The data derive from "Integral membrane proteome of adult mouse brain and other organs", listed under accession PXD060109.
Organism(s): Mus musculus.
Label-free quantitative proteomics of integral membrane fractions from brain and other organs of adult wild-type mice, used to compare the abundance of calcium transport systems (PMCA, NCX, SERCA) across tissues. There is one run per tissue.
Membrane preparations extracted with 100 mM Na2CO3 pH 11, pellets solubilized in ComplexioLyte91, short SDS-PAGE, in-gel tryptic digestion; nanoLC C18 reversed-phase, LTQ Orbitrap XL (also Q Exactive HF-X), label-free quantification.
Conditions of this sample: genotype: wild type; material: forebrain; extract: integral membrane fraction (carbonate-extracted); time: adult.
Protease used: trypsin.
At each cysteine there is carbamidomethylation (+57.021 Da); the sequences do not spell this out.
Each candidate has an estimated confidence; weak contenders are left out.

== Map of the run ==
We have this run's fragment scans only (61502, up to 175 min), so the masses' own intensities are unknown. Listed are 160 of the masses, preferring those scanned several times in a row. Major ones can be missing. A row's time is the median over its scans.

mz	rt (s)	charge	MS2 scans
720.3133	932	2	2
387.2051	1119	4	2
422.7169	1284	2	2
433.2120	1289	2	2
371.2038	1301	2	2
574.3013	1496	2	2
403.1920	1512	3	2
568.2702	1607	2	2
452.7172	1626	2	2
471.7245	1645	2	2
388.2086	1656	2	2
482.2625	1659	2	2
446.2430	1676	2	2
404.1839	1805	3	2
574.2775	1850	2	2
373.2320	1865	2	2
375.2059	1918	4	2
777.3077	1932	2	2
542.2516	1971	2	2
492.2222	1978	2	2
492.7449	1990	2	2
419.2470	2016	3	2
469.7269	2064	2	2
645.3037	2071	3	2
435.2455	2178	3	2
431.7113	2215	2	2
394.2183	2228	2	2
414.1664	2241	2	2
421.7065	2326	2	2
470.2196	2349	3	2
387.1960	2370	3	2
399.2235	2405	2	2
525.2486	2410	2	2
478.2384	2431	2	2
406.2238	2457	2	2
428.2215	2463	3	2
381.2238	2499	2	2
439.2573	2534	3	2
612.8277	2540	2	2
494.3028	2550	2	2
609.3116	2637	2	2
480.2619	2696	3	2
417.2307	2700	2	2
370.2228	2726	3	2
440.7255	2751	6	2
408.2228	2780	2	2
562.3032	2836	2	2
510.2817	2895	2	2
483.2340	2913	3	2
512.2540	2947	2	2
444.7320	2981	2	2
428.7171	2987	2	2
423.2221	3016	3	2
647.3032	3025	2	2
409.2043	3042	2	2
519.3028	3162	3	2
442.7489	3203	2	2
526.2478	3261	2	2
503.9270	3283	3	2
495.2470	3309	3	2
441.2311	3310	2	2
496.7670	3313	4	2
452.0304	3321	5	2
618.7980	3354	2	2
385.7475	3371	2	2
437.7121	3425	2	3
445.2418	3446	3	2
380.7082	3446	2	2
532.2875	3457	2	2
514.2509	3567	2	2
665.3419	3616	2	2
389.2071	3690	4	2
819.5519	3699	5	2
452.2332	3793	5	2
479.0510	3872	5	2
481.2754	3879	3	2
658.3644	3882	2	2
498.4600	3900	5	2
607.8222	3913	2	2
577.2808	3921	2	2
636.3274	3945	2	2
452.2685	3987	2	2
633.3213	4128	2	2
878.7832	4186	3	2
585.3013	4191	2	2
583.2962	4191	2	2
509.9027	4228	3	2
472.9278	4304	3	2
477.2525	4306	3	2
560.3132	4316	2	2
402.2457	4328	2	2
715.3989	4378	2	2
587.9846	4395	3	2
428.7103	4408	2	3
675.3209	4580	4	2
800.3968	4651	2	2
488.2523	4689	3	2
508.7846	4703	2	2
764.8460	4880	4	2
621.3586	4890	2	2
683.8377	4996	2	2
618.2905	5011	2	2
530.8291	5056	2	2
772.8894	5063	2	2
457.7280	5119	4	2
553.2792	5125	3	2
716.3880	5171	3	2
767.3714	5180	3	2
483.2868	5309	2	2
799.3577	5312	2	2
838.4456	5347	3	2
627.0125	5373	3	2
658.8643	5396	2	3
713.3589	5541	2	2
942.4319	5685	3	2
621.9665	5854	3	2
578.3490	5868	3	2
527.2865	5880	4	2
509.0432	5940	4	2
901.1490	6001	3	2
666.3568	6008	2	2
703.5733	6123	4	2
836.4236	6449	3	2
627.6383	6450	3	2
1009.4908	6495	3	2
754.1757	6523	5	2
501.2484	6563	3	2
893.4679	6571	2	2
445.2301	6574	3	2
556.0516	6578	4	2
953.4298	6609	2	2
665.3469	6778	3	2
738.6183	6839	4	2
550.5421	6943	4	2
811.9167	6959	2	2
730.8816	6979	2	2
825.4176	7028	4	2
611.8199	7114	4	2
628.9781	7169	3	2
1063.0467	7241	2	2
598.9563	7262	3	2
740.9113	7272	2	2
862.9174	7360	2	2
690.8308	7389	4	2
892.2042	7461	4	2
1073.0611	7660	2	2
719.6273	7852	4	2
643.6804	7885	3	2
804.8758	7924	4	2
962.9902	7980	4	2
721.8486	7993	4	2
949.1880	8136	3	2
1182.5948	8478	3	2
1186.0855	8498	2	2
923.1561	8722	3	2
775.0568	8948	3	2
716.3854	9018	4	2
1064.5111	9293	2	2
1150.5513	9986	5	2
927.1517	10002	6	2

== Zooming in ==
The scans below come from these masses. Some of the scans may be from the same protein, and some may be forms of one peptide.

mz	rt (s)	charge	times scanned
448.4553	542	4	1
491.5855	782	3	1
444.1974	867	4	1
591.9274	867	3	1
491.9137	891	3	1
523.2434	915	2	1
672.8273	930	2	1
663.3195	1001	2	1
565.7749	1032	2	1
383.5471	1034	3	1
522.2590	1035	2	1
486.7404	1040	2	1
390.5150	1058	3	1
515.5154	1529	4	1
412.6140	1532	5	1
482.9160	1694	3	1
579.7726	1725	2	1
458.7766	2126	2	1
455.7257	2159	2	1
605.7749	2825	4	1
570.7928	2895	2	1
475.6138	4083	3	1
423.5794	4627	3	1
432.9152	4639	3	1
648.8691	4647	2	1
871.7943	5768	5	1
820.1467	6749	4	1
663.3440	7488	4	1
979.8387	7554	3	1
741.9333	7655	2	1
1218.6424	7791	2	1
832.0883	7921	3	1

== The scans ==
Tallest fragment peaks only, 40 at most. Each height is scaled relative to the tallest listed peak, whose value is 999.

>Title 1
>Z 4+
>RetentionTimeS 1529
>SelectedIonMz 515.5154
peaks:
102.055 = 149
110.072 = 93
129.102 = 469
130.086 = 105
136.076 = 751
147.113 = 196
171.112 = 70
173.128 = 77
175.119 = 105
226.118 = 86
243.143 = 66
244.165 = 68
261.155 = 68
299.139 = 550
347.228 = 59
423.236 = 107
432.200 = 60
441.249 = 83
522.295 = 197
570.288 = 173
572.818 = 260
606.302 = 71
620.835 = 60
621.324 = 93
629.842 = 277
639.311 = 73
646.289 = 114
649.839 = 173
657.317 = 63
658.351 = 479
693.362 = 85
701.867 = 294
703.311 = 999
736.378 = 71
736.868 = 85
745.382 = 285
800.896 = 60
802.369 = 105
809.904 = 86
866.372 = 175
Annotation: E immonium (102.055) | y1-H2O (129.102) | y1-NH3 (130.086) | y1 (147.113) | b2-NH3 (226.118) | b2 (243.143) | y3 (347.228) | b4-H2O (423.236) | b4 (441.249) | y9^2 (522.295) | b5 (570.288) | y10^2 (572.818) | y17^3 (606.302) | y11-H2O^2 (620.835) | y11-NH3^2 (621.324) | y11^2 (629.842) | b6-H2O (639.311) | y12-NH3^2 (649.839) | b6 (657.317) | y12^2 (658.351) | y13^2 (701.867) | y14-H2O^2 (736.378) | y14-NH3^2 (736.868) | y14^2 (745.382) | y15-H2O^2 (800.896) | y15^2 (809.904)
Match: KNPTESSGNTGRPKEESLK
Confidence: firm
Not ruled out: nothing close
From: Metabotropic glycine receptor (Gpr158, Q8C419)

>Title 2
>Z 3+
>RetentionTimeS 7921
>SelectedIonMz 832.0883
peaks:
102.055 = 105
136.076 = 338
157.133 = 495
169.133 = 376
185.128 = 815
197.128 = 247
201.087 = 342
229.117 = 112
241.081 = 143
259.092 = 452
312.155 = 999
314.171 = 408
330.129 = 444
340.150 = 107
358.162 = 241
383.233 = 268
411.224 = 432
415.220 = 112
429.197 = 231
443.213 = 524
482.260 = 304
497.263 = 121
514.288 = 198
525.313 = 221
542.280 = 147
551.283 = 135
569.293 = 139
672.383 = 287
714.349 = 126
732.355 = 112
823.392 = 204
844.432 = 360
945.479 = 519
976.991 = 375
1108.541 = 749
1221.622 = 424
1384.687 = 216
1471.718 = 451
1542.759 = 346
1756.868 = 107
Annotation: E immonium (102.055) | Y immonium (136.076) | a2 (157.133) | int. VP-CO (169.133) | b2 (185.128) | int. VP (197.128) | int. AE (201.087) | int. EV (229.117) | int. EE-H2O (241.081) | int. EE (259.092) | int. PVD (312.155) | b3 (314.171) | int. AEE (330.129) | int. EEV-H2O (340.150) | int. EEV (358.162) | int. VPVD (411.224) | a4 (415.220) | int. AEEV (429.197) | b4 (443.213) | int. PVDVA (482.260) | a5 (514.288) | y4 (525.313) | b5 (542.280) | int. PVDVAS (569.293) | y5 (672.383) | y7 (844.432) | y8 (945.479) | y17^2 (976.991) | y9 (1108.541) | y10 (1221.622) | y11 (1384.687) | y12 (1471.718) | y13 (1542.759) | y15 (1756.868)
Match: LAEEVPVDVASYLYTGDFHQLK
Confidence: firm
Not ruled out: nothing close
From: Metabotropic glycine receptor (Gpr158, Q8C419)

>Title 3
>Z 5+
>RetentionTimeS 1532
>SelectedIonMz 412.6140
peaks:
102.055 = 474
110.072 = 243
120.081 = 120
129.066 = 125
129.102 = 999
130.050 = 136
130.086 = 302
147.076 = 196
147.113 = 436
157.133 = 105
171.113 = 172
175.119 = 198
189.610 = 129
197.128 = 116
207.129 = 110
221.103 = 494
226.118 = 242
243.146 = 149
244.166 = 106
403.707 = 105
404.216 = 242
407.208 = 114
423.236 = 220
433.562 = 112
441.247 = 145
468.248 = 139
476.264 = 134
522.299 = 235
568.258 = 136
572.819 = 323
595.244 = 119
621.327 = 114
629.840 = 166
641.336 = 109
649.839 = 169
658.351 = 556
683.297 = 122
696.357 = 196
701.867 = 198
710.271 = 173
Same neutral mass as scan 1, at another charge and at about the same time. Shared peaks include scan 1's b2, b4, y1, y9^2, y10^2, y11^2, y12^2 and y13^2.
Annotation: E immonium (102.055) | y1-H2O (129.102) | y1-NH3 (130.086) | y1 (147.113) | b2-NH3 (226.118) | b2 (243.146) | b4-H2O (423.236) | b4 (441.247) | y13^3 (468.248) | y9^2 (522.299) | y10^2 (572.819) | y11-NH3^2 (621.327) | y11^2 (629.840) | y12-NH3^2 (649.839) | y12^2 (658.351) | y13^2 (701.867)
Match: KNPTESSGNTGRPKEESLK
Confidence: firm
Not ruled out: nothing close
From: Metabotropic glycine receptor (Gpr158, Q8C419)

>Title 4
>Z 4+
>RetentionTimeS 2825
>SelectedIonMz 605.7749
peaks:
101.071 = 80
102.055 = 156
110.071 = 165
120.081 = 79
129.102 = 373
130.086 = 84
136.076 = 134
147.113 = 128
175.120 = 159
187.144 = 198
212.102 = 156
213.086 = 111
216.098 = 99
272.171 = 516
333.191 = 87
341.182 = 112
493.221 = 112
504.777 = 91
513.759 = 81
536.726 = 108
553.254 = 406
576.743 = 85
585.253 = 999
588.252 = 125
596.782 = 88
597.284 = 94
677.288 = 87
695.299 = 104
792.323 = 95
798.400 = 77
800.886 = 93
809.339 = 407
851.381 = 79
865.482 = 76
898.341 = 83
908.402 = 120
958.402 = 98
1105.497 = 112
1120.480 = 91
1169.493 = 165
Annotation: E immonium (102.055) | H immonium (110.071) | Y immonium (136.076) | y1 (175.120) | int. PN (212.102) | y2 (272.171) | y9^2 (536.726) | y10-CH4SO^2 (553.254) | y10-NH3^2 (576.743) | y10^2 (585.253) | y5 (677.288) | b6 (695.299) | b7-NH3 (792.323) | b7 (809.339) | b8 (908.402) | y8 (958.402) | y10-CH4SO (1105.497) | b10-H2O (1120.480) | y10 (1169.493)
Match: KYSNSDNVETIPNSGHM[+15.9949]EEPR
Confidence: good
Not ruled out: nothing close
From: Metabotropic glycine receptor (Gpr158, Q8C419)

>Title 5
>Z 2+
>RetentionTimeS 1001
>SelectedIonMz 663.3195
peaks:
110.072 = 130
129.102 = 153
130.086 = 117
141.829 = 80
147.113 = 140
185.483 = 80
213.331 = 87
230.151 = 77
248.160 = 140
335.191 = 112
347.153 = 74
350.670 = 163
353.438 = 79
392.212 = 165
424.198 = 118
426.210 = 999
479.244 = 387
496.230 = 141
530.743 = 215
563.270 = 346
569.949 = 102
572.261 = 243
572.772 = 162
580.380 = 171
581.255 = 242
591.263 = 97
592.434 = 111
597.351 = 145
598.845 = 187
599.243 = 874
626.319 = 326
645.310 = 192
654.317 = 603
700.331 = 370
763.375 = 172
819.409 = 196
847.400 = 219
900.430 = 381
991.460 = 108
Annotation: H immonium (110.072) | y1-H2O (129.102) | y1-NH3 (130.086) | y1 (147.113) | y2-H2O (230.151) | y2 (248.160) | y3 (335.191) | b6^2 (350.670) | y4 (392.212) | b7^2 (424.198) | b4 (426.210) | y5 (479.244) | b9^2 (496.230) | b10-H2O^2 (530.743) | b5 (563.270) | b11-H2O^2 (581.255) | y6 (626.319) | precursor-H2O^2 (654.317) | b6 (700.331) | y7 (763.375) | b7 (847.400) | y8 (900.430) | b9 (991.460)
Match: RGPDHHFSGSTK
Confidence: firm
Not ruled out: nothing close
From: Metabotropic glycine receptor (Gpr158, Q8C419)

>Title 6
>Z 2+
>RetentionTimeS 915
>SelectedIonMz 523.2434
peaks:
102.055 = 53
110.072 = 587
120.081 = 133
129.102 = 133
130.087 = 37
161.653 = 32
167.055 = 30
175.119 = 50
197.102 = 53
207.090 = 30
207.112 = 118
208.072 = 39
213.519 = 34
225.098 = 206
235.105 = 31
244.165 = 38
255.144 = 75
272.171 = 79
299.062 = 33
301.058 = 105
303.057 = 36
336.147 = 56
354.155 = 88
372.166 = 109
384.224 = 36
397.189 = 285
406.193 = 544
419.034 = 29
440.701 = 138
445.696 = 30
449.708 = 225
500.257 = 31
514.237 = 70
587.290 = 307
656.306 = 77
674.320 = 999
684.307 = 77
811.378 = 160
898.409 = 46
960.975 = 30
Annotation: H immonium (110.072) | F immonium (120.081) | y1 (175.119) | int. SH-CO (197.102) | a2 (207.112) | int. SH (225.098) | b2 (235.105) | y2-NH3 (255.144) | y2 (272.171) | b3-H2O (354.155) | b3 (372.166) | y7-H2O^2 (397.189) | y7^2 (406.193) | y8-H2O^2 (440.701) | y8^2 (449.708) | y4 (500.257) | precursor-H2O^2 (514.237) | y5 (587.290) | y6-H2O (656.306) | y6 (674.320) | y7 (811.378) | y8 (898.409)
Match: FSHSSNNPR
Confidence: firm
Not ruled out: nothing close
From: Metabotropic glycine receptor (Gpr158, Q8C419)

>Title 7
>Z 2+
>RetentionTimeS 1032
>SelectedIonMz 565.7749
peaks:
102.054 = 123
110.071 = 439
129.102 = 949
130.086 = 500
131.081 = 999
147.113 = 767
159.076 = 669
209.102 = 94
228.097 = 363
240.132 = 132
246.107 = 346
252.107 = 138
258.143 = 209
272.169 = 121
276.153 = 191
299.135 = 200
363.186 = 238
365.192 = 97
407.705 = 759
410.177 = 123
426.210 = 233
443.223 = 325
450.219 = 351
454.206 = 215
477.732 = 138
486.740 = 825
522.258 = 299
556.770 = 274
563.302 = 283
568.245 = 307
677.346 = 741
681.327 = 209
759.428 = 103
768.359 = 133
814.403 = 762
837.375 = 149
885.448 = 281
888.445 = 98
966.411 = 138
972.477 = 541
Annotation: E immonium (102.054) | H immonium (110.071) | y1-H2O (129.102) | y1-NH3 (130.086) | a2 (131.081) | y1 (147.113) | b2 (159.076) | int. AH (209.102) | b3-H2O (228.097) | b3 (246.107) | int. HN (252.107) | y2-H2O (258.143) | y2 (276.153) | b4-H2O (299.135) | y3 (363.186) | int. HNL (365.192) | y7^2 (407.705) | int. SAHN (410.177) | a5 (426.210) | y8^2 (443.223) | y4 (450.219) | b5 (454.206) | y9-H2O^2 (477.732) | y9^2 (486.740) | y10^2 (522.258) | precursor-H2O^2 (556.770) | y5 (563.302) | b6 (568.245) | y6 (677.346) | b7 (681.327) | b8 (768.359) | y7 (814.403) | b9-H2O (837.375) | y8 (885.448) | y9 (972.477)
Match: SASAHNLSSEK
Confidence: firm
Not ruled out: nothing close
From: Metabotropic glycine receptor (Gpr158, Q8C419)

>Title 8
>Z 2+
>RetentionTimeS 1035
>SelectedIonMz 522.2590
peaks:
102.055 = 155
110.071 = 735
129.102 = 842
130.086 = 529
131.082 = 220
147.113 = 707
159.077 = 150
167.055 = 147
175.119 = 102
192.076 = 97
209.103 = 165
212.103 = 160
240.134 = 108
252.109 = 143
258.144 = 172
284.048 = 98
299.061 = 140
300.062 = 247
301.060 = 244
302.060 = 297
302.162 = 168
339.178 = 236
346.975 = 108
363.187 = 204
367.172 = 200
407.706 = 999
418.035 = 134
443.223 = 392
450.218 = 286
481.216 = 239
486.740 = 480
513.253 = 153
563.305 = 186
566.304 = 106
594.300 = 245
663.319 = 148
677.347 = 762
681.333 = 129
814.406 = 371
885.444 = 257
Compared with scan 7, the neutral mass is about 87.03 Da lighter. Recurring here: that scan's y4, y5, y6, y7, y7^2, y8, y8^2 and y9^2. Moved by the same mass: scan 7's b3 to 159.077 (b2 here), b5 to 367.172 (b4 here), b6 to 481.216 (b5 here), b7 to 594.300 (b6 here), b8 to 681.333 (b7 here).
Annotation: E immonium (102.055) | H immonium (110.071) | y1-H2O (129.102) | y1-NH3 (130.086) | a2 (131.082) | y1 (147.113) | b2 (159.077) | int. AH (209.103) | b3-H2O (212.103) | int. HN (252.109) | y2-H2O (258.144) | y6^2 (339.178) | y3 (363.187) | b4 (367.172) | y7^2 (407.706) | y8^2 (443.223) | y4 (450.218) | b5 (481.216) | y9^2 (486.740) | precursor-H2O^2 (513.253) | y5 (563.305) | a6 (566.304) | b6 (594.300) | b7-H2O (663.319) | y6 (677.347) | b7 (681.333) | y7 (814.406) | y8 (885.444)
Match: ASAHNLSSEK
Confidence: firm
Not ruled out: nothing close
From: Metabotropic glycine receptor (Gpr158, Q8C419)

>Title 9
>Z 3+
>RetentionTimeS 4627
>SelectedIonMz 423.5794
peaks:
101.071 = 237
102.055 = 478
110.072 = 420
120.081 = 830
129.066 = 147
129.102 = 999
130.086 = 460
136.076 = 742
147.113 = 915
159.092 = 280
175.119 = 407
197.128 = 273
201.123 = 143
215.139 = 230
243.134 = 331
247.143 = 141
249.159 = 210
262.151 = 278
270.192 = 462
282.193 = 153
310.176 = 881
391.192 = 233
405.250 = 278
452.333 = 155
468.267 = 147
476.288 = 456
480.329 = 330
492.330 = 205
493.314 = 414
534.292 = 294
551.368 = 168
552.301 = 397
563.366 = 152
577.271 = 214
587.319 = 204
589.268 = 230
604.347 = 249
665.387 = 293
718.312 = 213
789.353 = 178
Annotation: Q immonium (101.071) | E immonium (102.055) | y1-H2O (129.102) | y1-NH3 (130.086) | Y immonium (136.076) | y1 (147.113) | y2 (310.176) | b3 (405.250) | b4 (476.288) | y4-H2O (534.292) | y4 (552.301) | b5-NH3 (587.319) | b5 (604.347) | y5 (665.387)
Match: KLYAQLEIYK
Confidence: firm
Not ruled out: nothing close
From: Metabotropic glycine receptor (Gpr158, Q8C419)

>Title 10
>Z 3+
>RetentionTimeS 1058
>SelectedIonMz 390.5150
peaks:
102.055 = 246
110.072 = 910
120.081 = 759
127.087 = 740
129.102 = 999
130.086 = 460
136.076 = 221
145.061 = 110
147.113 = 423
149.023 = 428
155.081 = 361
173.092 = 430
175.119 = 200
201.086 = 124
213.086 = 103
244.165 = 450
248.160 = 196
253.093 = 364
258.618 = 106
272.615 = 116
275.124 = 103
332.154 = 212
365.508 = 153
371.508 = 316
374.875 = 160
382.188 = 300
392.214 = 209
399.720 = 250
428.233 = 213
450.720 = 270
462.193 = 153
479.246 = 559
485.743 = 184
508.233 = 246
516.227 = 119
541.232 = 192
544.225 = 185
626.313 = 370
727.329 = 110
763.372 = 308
Against scan 5, the neutral mass is about 156.10 Da lighter. Recurring here: scan 5's y1, y2, y4, y5, y6 and y7. Shifted by that mass, divided by the ion's charge: that scan's b6 to 544.225 (b5 here), b6^2 to 272.615 (b5^2 here).
Annotation: H immonium (110.072) | F immonium (120.081) | a2 (127.087) | y1-H2O (129.102) | y1-NH3 (130.086) | int. SG (145.061) | y1 (147.113) | b2 (155.081) | int. PD (213.086) | y2 (248.160) | int. DH (253.093) | b5^2 (272.615) | int. HH (275.124) | y10^3 (371.508) | y7^2 (382.188) | y4 (392.214) | y8^2 (450.720) | y5 (479.246) | y9^2 (508.233) | a5 (516.227) | b5 (544.225) | y6 (626.313) | y7 (763.372)
Match: GPDHHFSGSTK
Confidence: firm
Not ruled out: nothing close
From: Metabotropic glycine receptor (Gpr158, Q8C419)

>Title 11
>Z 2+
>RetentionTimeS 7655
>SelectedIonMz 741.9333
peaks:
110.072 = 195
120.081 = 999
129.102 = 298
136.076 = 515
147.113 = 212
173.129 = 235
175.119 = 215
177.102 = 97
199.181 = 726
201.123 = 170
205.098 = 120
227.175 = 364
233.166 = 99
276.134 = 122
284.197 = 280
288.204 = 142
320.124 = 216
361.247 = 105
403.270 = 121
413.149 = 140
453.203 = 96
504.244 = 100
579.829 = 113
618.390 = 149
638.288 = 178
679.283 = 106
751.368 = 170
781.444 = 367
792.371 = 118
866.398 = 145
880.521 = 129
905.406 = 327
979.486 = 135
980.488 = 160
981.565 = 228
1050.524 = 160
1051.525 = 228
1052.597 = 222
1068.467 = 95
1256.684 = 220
Annotation: F immonium (120.081) | y1-H2O (129.102) | Y immonium (136.076) | y1 (147.113) | int. TV-CO (173.129) | int. GF-CO (177.102) | a2 (199.181) | int. TV (201.123) | int. GF (205.098) | b2 (227.175) | int. GFA (276.134) | b3 (284.197) | y3 (361.247) | y6 (618.390) | y7 (781.444) | y8 (880.521) | y9 (981.565) | y10 (1052.597) | y12 (1256.684)
Match: LLGFATVYGTVTLK
Confidence: firm
Not ruled out: nothing close
From: Metabotropic glycine receptor (Gpr158, Q8C419)

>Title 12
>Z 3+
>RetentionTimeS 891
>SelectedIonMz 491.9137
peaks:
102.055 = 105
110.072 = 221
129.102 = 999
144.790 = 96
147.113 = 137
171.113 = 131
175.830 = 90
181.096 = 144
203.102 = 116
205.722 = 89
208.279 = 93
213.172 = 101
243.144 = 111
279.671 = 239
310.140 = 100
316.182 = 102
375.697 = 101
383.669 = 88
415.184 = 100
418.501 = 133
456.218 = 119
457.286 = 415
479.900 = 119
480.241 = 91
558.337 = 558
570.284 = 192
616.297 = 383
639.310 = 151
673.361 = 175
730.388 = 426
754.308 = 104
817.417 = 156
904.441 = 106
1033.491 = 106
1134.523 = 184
Relative to scan 1, this peptide measures about 585.31 Da lighter. The peaks in common include scan 1's b2, b5 and y1.
Annotation: E immonium (102.055) | y1-H2O (129.102) | y1 (147.113) | b2 (243.144) | y5^2 (279.671) | int. PTES (415.184) | y4 (457.286) | y5 (558.337) | b5 (570.284) | y12^2 (616.297) | b6-H2O (639.310) | y6 (673.361) | y7 (730.388) | y8 (817.417) | y9 (904.441) | y10 (1033.491) | y11 (1134.523)
Match: KNPTESSGN[+0.9840]TGRPK
Confidence: firm
Not ruled out: nothing close
From: Metabotropic glycine receptor (Gpr158, Q8C419)

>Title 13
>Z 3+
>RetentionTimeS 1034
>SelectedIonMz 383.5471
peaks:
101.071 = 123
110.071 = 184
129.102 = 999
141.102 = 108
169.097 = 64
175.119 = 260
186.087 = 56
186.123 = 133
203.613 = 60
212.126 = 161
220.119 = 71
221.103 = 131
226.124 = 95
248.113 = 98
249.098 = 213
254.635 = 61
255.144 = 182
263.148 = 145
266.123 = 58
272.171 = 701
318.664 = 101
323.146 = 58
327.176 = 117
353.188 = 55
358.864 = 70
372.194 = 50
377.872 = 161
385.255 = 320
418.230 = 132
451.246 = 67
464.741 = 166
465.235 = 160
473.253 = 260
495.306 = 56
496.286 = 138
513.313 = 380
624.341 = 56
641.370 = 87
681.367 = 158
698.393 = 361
Annotation: Q immonium (101.071) | H immonium (110.071) | b2-NH3 (169.097) | y1 (175.119) | int. GQ (186.087) | b2 (186.123) | b4^2 (226.124) | b5^2 (254.635) | y2-NH3 (255.144) | int. QH (266.123) | y2 (272.171) | b6^2 (318.664) | int. QHG (323.146) | precursor-NH3^3 (377.872) | y3 (385.255) | y7^2 (418.230) | y4-H2O (495.306) | y4-NH3 (496.286) | y4 (513.313) | y5-NH3 (624.341) | y5 (641.370) | y6-NH3 (681.367) | y6 (698.393)
Match: GKQHGQQLPR
Confidence: firm
Not ruled out: nothing close
From: Metabotropic glycine receptor (Gpr158, Q8C419)

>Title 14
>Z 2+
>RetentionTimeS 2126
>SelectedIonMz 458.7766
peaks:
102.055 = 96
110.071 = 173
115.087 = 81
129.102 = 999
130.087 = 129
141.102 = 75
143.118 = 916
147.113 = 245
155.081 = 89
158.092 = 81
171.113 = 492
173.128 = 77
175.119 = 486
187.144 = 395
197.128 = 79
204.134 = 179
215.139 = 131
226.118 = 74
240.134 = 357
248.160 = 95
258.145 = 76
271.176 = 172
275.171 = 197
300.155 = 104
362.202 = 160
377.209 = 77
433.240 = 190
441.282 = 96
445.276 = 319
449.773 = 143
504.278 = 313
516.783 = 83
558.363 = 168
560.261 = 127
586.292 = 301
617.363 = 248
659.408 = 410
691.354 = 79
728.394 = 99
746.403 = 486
Annotation: a1 (102.055) | y1-H2O (129.102) | y1-NH3 (130.087) | y1 (147.113) | y2 (204.134) | b2-H2O (240.134) | b2 (258.145) | y3 (275.171) | b8-NH3^2 (377.209) | y5 (445.276) | precursor-H2O^2 (449.773) | y6 (558.363) | y7 (659.408)
Match: EKTLGLAGK
Confidence: firm
Not ruled out: nothing close
From: Metabotropic glycine receptor (Gpr158, Q8C419)
Probable second peptide in the scan: AVELAANTK/2 at m/z 458.76, with b2 (171.113) | y2 (248.160) | b3 (300.155) | y3 (362.202) | y4 (433.240) | y5 (504.278) | y6 (617.363) | y7 (746.403)

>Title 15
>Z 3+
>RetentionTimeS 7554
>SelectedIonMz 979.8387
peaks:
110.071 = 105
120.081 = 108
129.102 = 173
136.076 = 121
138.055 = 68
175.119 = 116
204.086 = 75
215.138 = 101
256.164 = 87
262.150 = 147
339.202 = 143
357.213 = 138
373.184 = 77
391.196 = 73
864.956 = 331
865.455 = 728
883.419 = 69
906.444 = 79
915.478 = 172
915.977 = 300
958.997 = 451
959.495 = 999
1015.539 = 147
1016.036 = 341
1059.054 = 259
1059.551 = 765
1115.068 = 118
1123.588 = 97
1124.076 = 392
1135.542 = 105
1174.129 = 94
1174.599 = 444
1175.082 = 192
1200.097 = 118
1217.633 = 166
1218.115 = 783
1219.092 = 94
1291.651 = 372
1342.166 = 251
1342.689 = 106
Annotation: F immonium (120.081) | y1 (175.119) | b3 (256.164) | y2 (262.150) | b4-H2O (339.202) | b4 (357.213) | y3-H2O (373.184) | y3 (391.196) | y15^2 (864.956) | y16^2 (915.478) | y16^2 isotope (915.977) | y17^2 (958.997) | y17^2 isotope (959.495) | y18^2 (1015.539) | y18^2 isotope (1016.036) | y19^2 (1059.054) | y20-NH3^2 (1115.068) | y20^2 (1123.588)
Match: AAITFSTESLSTPAPQVFLQATREESR
Confidence: good
Not ruled out: nothing close
From: Metabotropic glycine receptor (Gpr158, Q8C419)

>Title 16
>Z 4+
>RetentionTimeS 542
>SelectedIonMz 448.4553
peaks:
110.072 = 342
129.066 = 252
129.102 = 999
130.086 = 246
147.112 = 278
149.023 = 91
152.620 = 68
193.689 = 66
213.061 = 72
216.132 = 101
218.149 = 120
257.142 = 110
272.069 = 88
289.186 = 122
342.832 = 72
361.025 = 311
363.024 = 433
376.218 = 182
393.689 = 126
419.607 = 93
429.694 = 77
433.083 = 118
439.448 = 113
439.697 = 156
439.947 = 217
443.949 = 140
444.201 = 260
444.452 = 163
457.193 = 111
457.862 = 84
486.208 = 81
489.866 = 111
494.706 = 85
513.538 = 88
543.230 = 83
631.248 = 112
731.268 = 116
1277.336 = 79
Annotation: H immonium (110.072) | y1-H2O (129.102) | y1-NH3 (130.086) | y1 (147.112) | y2 (218.149) | y5^2 (257.142) | b2-NH3 (272.069) | y3 (289.186) | y4 (376.218) | y8^2 (393.689) | b7-H2O^2 (429.694) | precursor-H2O^4 (443.949) | precursor-NH3^4 (444.201) | precursor-NH3^4 isotope (444.452) | b4-H2O (486.208) | b8-NH3^2 (494.706) | b11-NH3^2 (631.248) | b6-NH3 (731.268)
Match: QCSKEDKEGTDHSAAK
Confidence: good
Not ruled out: nothing close
From: Metabotropic glycine receptor (Gpr158, Q8C419)

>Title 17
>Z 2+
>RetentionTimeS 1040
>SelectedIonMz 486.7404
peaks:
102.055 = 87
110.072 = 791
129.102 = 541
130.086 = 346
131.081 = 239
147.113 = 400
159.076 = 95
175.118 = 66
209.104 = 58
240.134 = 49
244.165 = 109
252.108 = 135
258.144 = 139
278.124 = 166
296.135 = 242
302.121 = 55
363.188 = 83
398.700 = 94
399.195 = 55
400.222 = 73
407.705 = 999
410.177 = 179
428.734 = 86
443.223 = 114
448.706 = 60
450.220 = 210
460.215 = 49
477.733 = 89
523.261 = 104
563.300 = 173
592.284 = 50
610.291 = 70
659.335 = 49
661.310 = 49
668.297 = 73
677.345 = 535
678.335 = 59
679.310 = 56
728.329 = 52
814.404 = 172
Compared with scan 8, the neutral mass is about 71.04 Da lighter. Shared peaks include that scan's y1, y3, y4, y5, y6, y7, y7^2 and y8^2. Moved by the same mass: that scan's b4 to 296.135 (b3 here), b5 to 410.177 (b4 here), b6 to 523.261 (b5 here), b7 to 610.291 (b6 here).
Annotation: E immonium (102.055) | H immonium (110.072) | y1-H2O (129.102) | y1-NH3 (130.086) | a2 (131.081) | y1 (147.113) | b2 (159.076) | int. AH (209.104) | int. HN (252.108) | y2-H2O (258.144) | b3-H2O (278.124) | b3 (296.135) | y3 (363.188) | y7-H2O^2 (398.700) | y7-NH3^2 (399.195) | y7^2 (407.705) | b4 (410.177) | y8^2 (443.223) | y4 (450.220) | precursor-H2O^2 (477.733) | b5 (523.261) | y5 (563.300) | b6-H2O (592.284) | b6 (610.291) | y6-H2O (659.335) | y6 (677.345) | b7-H2O (679.310) | y7 (814.404)
Match: SAHNLSSEK
Confidence: firm
Not ruled out: nothing close
From: Metabotropic glycine receptor (Gpr158, Q8C419)

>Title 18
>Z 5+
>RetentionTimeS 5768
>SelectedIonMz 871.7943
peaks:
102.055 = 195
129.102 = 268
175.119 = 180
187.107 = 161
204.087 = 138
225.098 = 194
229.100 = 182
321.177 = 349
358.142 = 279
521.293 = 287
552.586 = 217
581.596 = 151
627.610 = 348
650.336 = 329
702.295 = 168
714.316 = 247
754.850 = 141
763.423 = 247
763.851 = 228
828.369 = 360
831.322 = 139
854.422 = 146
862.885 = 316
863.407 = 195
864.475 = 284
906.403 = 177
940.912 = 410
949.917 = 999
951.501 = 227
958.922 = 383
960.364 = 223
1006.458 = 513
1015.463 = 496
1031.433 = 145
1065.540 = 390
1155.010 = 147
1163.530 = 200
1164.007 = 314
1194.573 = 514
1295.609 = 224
Annotation: E immonium (102.055) | y1-H2O (129.102) | b2 (225.098) | int. PM (229.100) | y3 (321.177) | int. PME (358.142) | y5 (521.293) | b14^3 (552.586) | b15^3 (581.596) | y6 (650.336) | b12^2 (714.316) | b13-H2O^2 (754.850) | y7 (763.423) | b13^2 (763.851) | b14^2 (828.369) | b15-H2O^2 (862.885) | y8 (864.475) | b16-H2O^2 (906.403) | b17-H2O^2 (949.917) | y9 (951.501) | b17^2 (958.922) | b18-H2O^2 (1006.458) | b18^2 (1015.463) | y10 (1065.540) | y21-NH3^2 (1155.010) | y21^2 (1163.530) | y11 (1194.573)
Match: SHSTYDHVRDQTVESSSLPMESQEEEATENSTLESLSSK
Confidence: good
Not ruled out: nothing close
From: Metabotropic glycine receptor (Gpr158, Q8C419)

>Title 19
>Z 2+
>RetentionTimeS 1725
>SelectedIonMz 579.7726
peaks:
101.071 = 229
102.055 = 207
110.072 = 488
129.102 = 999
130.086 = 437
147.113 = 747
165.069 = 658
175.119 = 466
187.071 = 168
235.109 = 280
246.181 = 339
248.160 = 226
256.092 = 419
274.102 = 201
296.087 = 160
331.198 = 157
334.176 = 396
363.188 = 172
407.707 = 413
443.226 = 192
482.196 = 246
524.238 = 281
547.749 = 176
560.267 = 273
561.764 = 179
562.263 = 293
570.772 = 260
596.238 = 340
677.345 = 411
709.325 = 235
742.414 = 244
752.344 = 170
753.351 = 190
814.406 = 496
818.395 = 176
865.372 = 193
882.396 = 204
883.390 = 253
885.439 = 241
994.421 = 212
Relative to scan 7, this peptide measures about 28.00 Da heavier. The peaks in common include that scan's y1, y3, y6, y7, y7^2, y8 and y8^2. Moved by the same mass: scan 7's b2 to 187.071, b3 to 274.102, b5 to 482.196, b6 to 596.238, b7 to 709.325.
Annotation: E immonium (102.055) | H immonium (110.072) | y1-H2O (129.102) | y1-NH3 (130.086) | y1 (147.113) | b2 (187.071) | b3-H2O (256.092) | b3 (274.102) | y3 (363.188) | y7^2 (407.707) | y8^2 (443.226) | b5 (482.196) | precursor-H2O^2 (570.772) | b6 (596.238) | y6 (677.345) | b7 (709.325) | y7 (814.406) | b9-H2O (865.372) | b9 (883.390) | y8 (885.439) | b10-H2O (994.421)
Match: [+27.9949]-SASAHNLSSEK
Confidence: fair
Not ruled out: S[+27.9949]ASAHNLSSEK (speculative)
From: Metabotropic glycine receptor (Gpr158, Q8C419)

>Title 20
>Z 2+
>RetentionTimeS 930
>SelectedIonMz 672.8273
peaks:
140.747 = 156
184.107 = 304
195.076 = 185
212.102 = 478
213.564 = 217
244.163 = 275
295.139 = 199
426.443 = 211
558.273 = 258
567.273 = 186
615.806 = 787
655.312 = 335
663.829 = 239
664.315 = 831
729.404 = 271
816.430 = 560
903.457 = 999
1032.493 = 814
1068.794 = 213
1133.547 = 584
Annotation: a2 (184.107) | b2-NH3 (195.076) | b2 (212.102) | y2 (244.163) | b3-H2O (295.139) | y11-H2O^2 (558.273) | y11^2 (567.273) | y12^2 (615.806) | precursor-H2O^2 (663.829) | precursor-NH3^2 (664.315) | y7 (729.404) | y8 (816.430) | y9 (903.457) | y10 (1032.493) | y11 (1133.547)
Match: NPTESSGNTGRPK
Confidence: firm
Not ruled out: nothing close
From: Metabotropic glycine receptor (Gpr158, Q8C419)

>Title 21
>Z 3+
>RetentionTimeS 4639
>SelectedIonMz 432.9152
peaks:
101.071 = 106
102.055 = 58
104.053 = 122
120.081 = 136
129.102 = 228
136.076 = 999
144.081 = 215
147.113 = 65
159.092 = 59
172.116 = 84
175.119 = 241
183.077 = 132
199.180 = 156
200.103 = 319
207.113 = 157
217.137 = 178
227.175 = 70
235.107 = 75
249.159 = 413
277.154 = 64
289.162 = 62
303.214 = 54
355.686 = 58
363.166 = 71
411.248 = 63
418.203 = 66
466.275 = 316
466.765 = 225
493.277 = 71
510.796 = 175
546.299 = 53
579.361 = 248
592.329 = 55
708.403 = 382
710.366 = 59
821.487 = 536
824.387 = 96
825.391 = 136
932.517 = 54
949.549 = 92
Annotation: Q immonium (101.071) | E immonium (102.055) | Y immonium (136.076) | y1 (175.119) | int. AQ (200.103) | int. YA-CO (207.113) | int. YA (235.107) | a2 (249.159) | b2 (277.154) | y2 (303.214) | int. YAQ (363.166) | y6^2 (411.248) | y3 (466.275) | y7-NH3^2 (466.765) | y8^2 (510.796) | y4 (579.361) | y9^2 (592.329) | y5 (708.403) | y6 (821.487) | y7-NH3 (932.517) | y7 (949.549)
Match: LYAQLEIYKR
Confidence: firm
Not ruled out: nothing close
From: Metabotropic glycine receptor (Gpr158, Q8C419)

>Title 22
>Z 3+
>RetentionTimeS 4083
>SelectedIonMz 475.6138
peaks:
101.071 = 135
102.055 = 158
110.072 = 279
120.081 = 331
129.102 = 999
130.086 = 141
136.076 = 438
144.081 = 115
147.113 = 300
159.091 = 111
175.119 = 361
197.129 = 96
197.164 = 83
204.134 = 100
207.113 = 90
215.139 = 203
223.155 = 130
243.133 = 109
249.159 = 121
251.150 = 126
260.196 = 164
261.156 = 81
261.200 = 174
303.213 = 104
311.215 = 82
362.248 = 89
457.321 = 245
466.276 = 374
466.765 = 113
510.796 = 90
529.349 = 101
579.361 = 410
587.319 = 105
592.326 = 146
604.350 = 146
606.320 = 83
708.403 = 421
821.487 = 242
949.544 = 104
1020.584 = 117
Relative to scan 21, the neutral mass is about 128.10 Da heavier. Recurring here: scan 21's y2, y3, y4, y5, y6, y7, y8^2 and y9^2.
Annotation: Q immonium (101.071) | E immonium (102.055) | Y immonium (136.076) | y1 (175.119) | int. LE-CO (215.139) | int. LE (243.133) | y2 (303.213) | y3 (466.276) | y7-NH3^2 (466.765) | y8^2 (510.796) | y4 (579.361) | b5-NH3 (587.319) | y9^2 (592.326) | b5 (604.350) | y5 (708.403) | y6 (821.487) | y7 (949.544) | y8 (1020.584)
Match: KLYAQLEIYKR
Confidence: firm
Not ruled out: nothing close
From: Metabotropic glycine receptor (Gpr158, Q8C419)

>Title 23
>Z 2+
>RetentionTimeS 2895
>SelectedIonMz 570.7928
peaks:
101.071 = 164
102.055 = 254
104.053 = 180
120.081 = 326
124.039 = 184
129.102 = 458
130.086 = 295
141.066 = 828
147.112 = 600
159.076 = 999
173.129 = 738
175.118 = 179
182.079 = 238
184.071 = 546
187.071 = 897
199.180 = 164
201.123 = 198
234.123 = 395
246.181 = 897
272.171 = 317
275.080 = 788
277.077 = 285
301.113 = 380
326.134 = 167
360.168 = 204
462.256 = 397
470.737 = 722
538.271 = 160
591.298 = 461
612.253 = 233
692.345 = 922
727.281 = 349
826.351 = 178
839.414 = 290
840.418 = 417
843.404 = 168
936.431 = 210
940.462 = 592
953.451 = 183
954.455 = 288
Annotation: E immonium (102.055) | F immonium (120.081) | a2 (173.129) | y1 (175.118) | b2 (201.123) | y2 (272.171) | y8^2 (470.737) | y4 (538.271) | y7 (843.404) | y8 (940.462)
Match: TVPSAFHEPR
Confidence: firm
Not ruled out: nothing close
From: Metabotropic glycine receptor (Gpr158, Q8C419)
Probable second peptide in the scan: GENFTETDVK/2 at m/z 570.26, with y1 (147.112) | b2 (187.071) | y2 (246.181) | b3 (301.113) | y4 (462.256) | y5 (591.298) | y6 (692.345) | y7 (839.414) | y8 (953.451)

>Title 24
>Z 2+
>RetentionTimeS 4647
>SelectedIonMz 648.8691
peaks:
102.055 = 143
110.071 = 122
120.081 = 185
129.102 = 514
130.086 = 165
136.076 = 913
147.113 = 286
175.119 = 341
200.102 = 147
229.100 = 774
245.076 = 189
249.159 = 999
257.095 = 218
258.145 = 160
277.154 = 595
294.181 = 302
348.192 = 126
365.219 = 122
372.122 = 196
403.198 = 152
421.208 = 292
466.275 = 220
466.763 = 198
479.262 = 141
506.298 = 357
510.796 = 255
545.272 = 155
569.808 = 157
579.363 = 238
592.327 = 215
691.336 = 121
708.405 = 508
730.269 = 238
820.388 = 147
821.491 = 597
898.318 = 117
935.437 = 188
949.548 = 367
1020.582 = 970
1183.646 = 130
Same neutral mass as scan 21, at another charge and at about the same time. The peaks in common include that scan's y1, y3, y4, y5, y6, y7, y8^2 and y9^2.
Annotation: E immonium (102.055) | Y immonium (136.076) | y1 (175.119) | int. AQ (200.102) | a2 (249.159) | b2 (277.154) | b3 (348.192) | y3 (466.275) | y7-NH3^2 (466.763) | y8^2 (510.796) | y4 (579.363) | y9^2 (592.327) | y5 (708.405) | y6 (821.491) | y7 (949.548) | y8 (1020.582) | y9 (1183.646)
Match: LYAQLEIYKR
Confidence: firm
Not ruled out: nothing close
From: Metabotropic glycine receptor (Gpr158, Q8C419)

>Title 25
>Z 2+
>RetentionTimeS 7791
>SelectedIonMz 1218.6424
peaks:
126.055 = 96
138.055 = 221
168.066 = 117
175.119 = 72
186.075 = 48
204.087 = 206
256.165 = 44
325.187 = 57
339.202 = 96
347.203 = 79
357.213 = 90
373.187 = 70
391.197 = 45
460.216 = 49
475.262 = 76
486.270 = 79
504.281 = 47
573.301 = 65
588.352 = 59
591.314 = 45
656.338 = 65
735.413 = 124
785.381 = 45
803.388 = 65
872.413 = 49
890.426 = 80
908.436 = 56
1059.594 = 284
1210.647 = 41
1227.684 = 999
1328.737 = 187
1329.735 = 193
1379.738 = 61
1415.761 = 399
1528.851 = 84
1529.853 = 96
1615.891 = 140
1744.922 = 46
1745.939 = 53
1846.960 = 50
Relative to scan 15, this peptide measures about 501.22 Da lighter. Shared peaks include scan 15's b3, b4 and y1.
Annotation: y1 (175.119) | b3 (256.165) | int. PQV (325.187) | b4-H2O (339.202) | y3 (347.203) | b4 (357.213) | y4 (475.262) | b5-H2O (486.270) | b5 (504.281) | b6-H2O (573.301) | y5 (588.352) | b6 (591.314) | y6 (735.413) | b8-H2O (803.388) | b9-H2O (890.426) | b9 (908.436) | y9 (1059.594) | y11-NH3 (1210.647) | y11 (1227.684) | y12 (1328.737) | y12 isotope (1329.735) | y13 (1415.761) | y14 (1528.851) | y14 isotope (1529.853) | y15 (1615.891) | y16 (1744.922) | y16 isotope (1745.939)
Match: AAITFSTESLSTPAPQVFLQATR
Confidence: firm
Not ruled out: nothing close
From: Metabotropic glycine receptor (Gpr158, Q8C419)

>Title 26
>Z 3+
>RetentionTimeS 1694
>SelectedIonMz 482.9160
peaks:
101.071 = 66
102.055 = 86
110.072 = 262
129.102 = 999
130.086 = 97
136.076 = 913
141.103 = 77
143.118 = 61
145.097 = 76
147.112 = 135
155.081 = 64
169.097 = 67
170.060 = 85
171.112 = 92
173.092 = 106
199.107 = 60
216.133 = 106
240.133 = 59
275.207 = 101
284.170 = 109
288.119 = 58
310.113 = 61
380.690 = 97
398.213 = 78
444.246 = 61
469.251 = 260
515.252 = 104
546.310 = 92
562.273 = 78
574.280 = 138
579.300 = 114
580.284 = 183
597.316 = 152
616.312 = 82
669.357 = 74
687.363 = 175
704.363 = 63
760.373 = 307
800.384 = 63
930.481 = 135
Annotation: Q immonium (101.071) | E immonium (102.055) | H immonium (110.072) | y1-H2O (129.102) | y1-NH3 (130.086) | Y immonium (136.076) | int. GL-CO (143.118) | int. AT-CO (145.097) | y1 (147.112) | int. AT-H2O (155.081) | int. GL (171.112) | int. AT (173.092) | b2-NH3 (199.107) | b2 (216.133) | y2 (284.170) | int. TEG (288.119) | y6^2 (380.690) | y3 (398.213) | y4 (469.251) | b6 (574.280) | y5-NH3 (580.284) | y5 (597.316) | y11^2 (616.312) | b7-H2O (669.357) | b7 (687.363) | y6 (760.373) | y8 (930.481)
Match: SKATEGLYQANHK
Confidence: firm
Not ruled out: nothing close
From: Metabotropic glycine receptor (Gpr158, Q8C419)

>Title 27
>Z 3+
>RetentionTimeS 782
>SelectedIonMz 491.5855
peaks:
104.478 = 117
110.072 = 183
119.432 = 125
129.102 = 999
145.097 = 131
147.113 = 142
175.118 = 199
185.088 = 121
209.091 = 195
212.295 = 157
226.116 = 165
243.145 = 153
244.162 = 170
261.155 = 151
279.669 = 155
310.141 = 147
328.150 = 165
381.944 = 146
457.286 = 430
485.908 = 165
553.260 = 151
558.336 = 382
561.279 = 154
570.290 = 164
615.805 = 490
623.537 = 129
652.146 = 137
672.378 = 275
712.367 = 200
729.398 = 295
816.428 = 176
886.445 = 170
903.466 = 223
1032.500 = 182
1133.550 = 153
Relative to scan 12, the neutral mass is about 0.98 Da lighter. The peaks in common include that scan's b2, b5, y1, y4, y5 and y5^2. Moved by the same mass: that scan's y6 to 672.378, y7 to 729.398, y8 to 816.428, y9 to 903.466, y10 to 1032.500.
Annotation: y1-H2O (129.102) | y1 (147.113) | b2-NH3 (226.116) | b2 (243.145) | y2 (244.162) | y5^2 (279.669) | int. PTE-H2O (310.141) | int. PTE (328.150) | y4 (457.286) | precursor-NH3^3 (485.908) | b5-NH3 (553.260) | y5 (558.336) | b5 (570.290) | y12^2 (615.805) | y6 (672.378) | y7-NH3 (712.367) | y7 (729.398) | y8 (816.428) | y9-NH3 (886.445) | y9 (903.466) | y10 (1032.500) | y11 (1133.550)
Match: KNPTESSGNTGRPK
Confidence: firm
Not ruled out: nothing close
From: Metabotropic glycine receptor (Gpr158, Q8C419)

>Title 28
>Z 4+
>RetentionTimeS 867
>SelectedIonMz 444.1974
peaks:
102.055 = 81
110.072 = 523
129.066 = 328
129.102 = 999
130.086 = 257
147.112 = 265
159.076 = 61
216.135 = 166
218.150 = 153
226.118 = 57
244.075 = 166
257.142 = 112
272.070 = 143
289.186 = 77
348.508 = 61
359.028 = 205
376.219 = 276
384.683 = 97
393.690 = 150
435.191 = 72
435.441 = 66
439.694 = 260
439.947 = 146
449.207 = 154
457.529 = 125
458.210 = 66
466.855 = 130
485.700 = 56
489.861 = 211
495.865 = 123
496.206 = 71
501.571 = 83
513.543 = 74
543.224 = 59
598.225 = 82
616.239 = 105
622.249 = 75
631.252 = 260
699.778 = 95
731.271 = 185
Compared with scan 16, this peptide measures about 17.03 Da lighter. Shared peaks include scan 16's y1, y2, y3, y4, y5^2 and y8^2.
Annotation: E immonium (102.055) | H immonium (110.072) | y1-H2O (129.102) | y1-NH3 (130.086) | y1 (147.112) | int. GT (159.076) | int. SK (216.135) | y2 (218.150) | a2 (244.075) | y5^2 (257.142) | b2 (272.070) | y3 (289.186) | y10^3 (348.508) | y4 (376.219) | y8-H2O^2 (384.683) | y8^2 (393.690) | precursor-H2O^4 (439.694) | precursor-H2O^4 isotope (439.947) | y9-H2O^2 (449.207) | y9^2 (458.210) | b12^3 (466.855) | b8-H2O^2 (485.700) | b13^3 (495.865) | y14^3 (501.571) | b15^3 (543.224) | b5-H2O (598.225) | b5 (616.239) | b11-H2O^2 (622.249) | b11^2 (631.252) | b12^2 (699.778) | b6 (731.271)
Match: [-17.0265]-QCSKEDKEGTDHSAAK
Confidence: firm
Not ruled out: nothing close
From: Metabotropic glycine receptor (Gpr158, Q8C419)

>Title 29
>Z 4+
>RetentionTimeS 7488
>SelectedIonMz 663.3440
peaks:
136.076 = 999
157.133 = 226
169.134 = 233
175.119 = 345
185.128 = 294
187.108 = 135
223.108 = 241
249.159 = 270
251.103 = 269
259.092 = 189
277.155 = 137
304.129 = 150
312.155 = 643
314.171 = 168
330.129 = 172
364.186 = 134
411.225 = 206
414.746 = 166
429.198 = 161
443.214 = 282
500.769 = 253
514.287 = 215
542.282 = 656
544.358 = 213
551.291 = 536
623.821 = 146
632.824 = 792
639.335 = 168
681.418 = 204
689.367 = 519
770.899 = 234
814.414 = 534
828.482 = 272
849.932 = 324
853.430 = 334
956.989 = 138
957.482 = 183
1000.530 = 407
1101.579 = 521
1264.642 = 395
Compared with scan 2, the neutral mass is about 156.10 Da heavier. Shared peaks include scan 2's b2, b3, b4 and b5. Moved by the same mass: that scan's y4 to 681.418 (y5 here), y5 to 828.482 (y6 here), y7 to 1000.530 (y8 here), y8 to 1101.579 (y9 here), y9 to 1264.642 (y10 here).
Annotation: Y immonium (136.076) | a2 (157.133) | y1 (175.119) | b2 (185.128) | int. SY-CO (223.108) | int. YL-CO (249.159) | int. SY (251.103) | int. EE (259.092) | int. YL (277.155) | int. PVD (312.155) | b3 (314.171) | int. AEE (330.129) | int. SYL (364.186) | int. VPVD (411.225) | y6^2 (414.746) | int. AEEV (429.198) | b4 (443.214) | y8^2 (500.769) | a5 (514.287) | b5 (542.282) | y4 (544.358) | y9^2 (551.291) | y10-H2O^2 (623.821) | y10^2 (632.824) | b6 (639.335) | y5 (681.418) | y11^2 (689.367) | y12^2 (770.899) | y13^2 (814.414) | y6 (828.482) | y14^2 (849.932) | b8 (853.430) | y16^2 (956.989) | y16^2 isotope (957.482) | y8 (1000.530) | y9 (1101.579) | y10 (1264.642)
Match: LAEEVPVDVASYLYTGDFHQLKR
Confidence: firm
Not ruled out: nothing close
From: Metabotropic glycine receptor (Gpr158, Q8C419)

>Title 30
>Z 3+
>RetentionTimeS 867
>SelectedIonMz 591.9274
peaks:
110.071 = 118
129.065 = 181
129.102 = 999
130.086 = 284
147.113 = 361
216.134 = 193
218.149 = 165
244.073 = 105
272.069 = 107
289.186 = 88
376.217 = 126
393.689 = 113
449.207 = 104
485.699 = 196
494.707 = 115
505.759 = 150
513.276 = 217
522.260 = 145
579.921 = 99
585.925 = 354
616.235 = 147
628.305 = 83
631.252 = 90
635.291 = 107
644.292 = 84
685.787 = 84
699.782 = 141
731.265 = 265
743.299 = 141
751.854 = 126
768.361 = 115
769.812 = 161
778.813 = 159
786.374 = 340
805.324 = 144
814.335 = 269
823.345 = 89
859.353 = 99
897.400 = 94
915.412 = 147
Same neutral mass as scan 28, at another charge and at about the same time. Recurring here: that scan's b6, b11^2, b12^2, y1, y2, y3, y4 and y8^2.
Annotation: H immonium (110.071) | y1-H2O (129.102) | y1-NH3 (130.086) | y1 (147.113) | int. SK (216.134) | y2 (218.149) | a2 (244.073) | b2 (272.069) | y3 (289.186) | y4 (376.217) | y8^2 (393.689) | y9-H2O^2 (449.207) | b8-H2O^2 (485.699) | b8^2 (494.707) | y5 (513.276) | y10^2 (522.260) | precursor-H2O^3 (585.925) | b5 (616.235) | y6 (628.305) | b11^2 (631.252) | y12-H2O^2 (635.291) | y12^2 (644.292) | b12^2 (699.782) | b6 (731.265) | b13^2 (743.299) | y14^2 (751.854) | y8-H2O (768.361) | b14-H2O^2 (769.812) | b14^2 (778.813) | y8 (786.374) | b15-H2O^2 (805.324) | b15^2 (814.335) | b7 (859.353) | y9-H2O (897.400) | y9 (915.412)
Match: [-17.0265]-QCSKEDKEGTDHSAAK
Confidence: firm
Not ruled out: nothing close
From: Metabotropic glycine receptor (Gpr158, Q8C419)

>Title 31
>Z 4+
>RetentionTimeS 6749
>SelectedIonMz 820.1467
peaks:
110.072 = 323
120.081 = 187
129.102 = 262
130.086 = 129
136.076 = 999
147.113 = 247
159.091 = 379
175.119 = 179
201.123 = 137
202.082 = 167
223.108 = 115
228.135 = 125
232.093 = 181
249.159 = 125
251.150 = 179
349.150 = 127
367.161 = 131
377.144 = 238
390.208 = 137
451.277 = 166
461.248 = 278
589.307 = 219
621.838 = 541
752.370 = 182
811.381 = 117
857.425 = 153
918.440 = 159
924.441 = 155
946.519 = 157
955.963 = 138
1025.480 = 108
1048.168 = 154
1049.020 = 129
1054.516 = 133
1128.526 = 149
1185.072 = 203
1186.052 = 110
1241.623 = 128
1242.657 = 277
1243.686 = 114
Annotation: H immonium (110.072) | y1-H2O (129.102) | y1-NH3 (130.086) | Y immonium (136.076) | y1 (147.113) | W immonium (159.091) | int. SI (201.123) | int. NS (202.082) | int. LN (228.135) | b3 (232.093) | b4-H2O (377.144) | y7^2 (451.277) | y10^2 (621.838) | y19^3 (752.370) | y17^2 (1049.020) | y20^2 (1185.072) | y21^2 (1241.623)
Match: SGSYLNSSINSAWSEHSLDPEDIRDELKK
Confidence: good
Not ruled out: nothing close
From: Metabotropic glycine receptor (Gpr158, Q8C419)

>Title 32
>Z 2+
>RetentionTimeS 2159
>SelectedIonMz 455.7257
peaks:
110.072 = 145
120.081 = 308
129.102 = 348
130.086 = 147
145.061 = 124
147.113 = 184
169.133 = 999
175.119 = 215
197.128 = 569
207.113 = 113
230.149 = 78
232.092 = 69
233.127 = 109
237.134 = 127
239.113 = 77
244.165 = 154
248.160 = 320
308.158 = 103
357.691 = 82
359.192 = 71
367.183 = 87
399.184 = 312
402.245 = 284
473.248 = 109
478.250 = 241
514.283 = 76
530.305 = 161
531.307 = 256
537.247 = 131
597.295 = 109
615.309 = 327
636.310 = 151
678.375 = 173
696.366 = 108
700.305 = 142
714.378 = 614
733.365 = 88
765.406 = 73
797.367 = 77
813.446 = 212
Annotation: y1 (175.119) | y7-CH4SO^2 (367.183) | y7^2 (399.184) | y5-CH4SO (473.248) | y5 (537.247) | b6-CH4SO (615.309) | y6-CH4SO (636.310) | y6 (700.305) | y7-CH4SO (733.365) | y7 (797.367)
Match: IPYM[+15.9949]TGGR
Confidence: good
Not ruled out: nothing close
From: Metabotropic glycine receptor (Gpr158, Q8C419)

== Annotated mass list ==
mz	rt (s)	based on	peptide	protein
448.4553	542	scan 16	QCSKEDKEGTDHSAAK	Gpr158
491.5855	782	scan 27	KNPTESSGNTGRPK	Gpr158
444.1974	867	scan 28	[-17.0265]-QCSKEDKEGTDHSAAK	Gpr158
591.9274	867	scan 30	[-17.0265]-QCSKEDKEGTDHSAAK	Gpr158
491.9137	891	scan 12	KNPTESSGN[+0.9840]TGRPK	Gpr158
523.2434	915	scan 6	FSHSSNNPR	Gpr158
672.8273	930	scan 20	NPTESSGNTGRPK	Gpr158
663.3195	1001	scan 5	RGPDHHFSGSTK	Gpr158
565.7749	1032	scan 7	SASAHNLSSEK	Gpr158
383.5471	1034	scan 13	GKQHGQQLPR	Gpr158
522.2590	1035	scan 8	ASAHNLSSEK	Gpr158
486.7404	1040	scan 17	SAHNLSSEK	Gpr158
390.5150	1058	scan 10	GPDHHFSGSTK	Gpr158
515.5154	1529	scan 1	KNPTESSGNTGRPKEESLK	Gpr158
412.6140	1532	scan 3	KNPTESSGNTGRPKEESLK	Gpr158
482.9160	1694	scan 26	SKATEGLYQANHK	Gpr158
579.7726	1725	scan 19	[+27.9949]-SASAHNLSSEK (site uncertain)	Gpr158
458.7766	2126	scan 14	EKTLGLAGK	Gpr158
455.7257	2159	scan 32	IPYM[+15.9949]TGGR	Gpr158
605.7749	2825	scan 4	KYSNSDNVETIPNSGHM[+15.9949]EEPR	Gpr158
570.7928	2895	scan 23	TVPSAFHEPR	Gpr158
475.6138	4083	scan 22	KLYAQLEIYKR	Gpr158
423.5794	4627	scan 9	KLYAQLEIYK	Gpr158
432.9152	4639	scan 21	LYAQLEIYKR	Gpr158
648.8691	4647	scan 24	LYAQLEIYKR	Gpr158
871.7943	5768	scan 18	SHSTYDHVRDQTVESSSLPMESQEEEATENSTLESLSSK	Gpr158
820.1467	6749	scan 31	SGSYLNSSINSAWSEHSLDPEDIRDELKK	Gpr158
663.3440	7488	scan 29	LAEEVPVDVASYLYTGDFHQLKR	Gpr158
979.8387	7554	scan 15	AAITFSTESLSTPAPQVFLQATREESR	Gpr158
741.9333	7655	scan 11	LLGFATVYGTVTLK	Gpr158
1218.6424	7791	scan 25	AAITFSTESLSTPAPQVFLQATR	Gpr158
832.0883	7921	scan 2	LAEEVPVDVASYLYTGDFHQLK	Gpr158

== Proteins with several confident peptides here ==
- Scans 1, 2, 3, 4, 5, 6, 7, 8, 9, 10, 11, 12, 13, 14, 15, 16, 17, 18, 19, 20, 21, 22, 23, 24, 25, 26, 27, 28, 29, 30, 31 and 32: 26 peptides of Metabotropic glycine receptor (Gpr158, Q8C419). These scans cover residues 42-51, 74-96, 174-200, 372-383, 489-502, 518-525, 602-611, 667-675, 692-730, 768-783, 790-808, 817-855, 879-889, 911-919, 942-962 and 1046-1058 of its 1200 residues.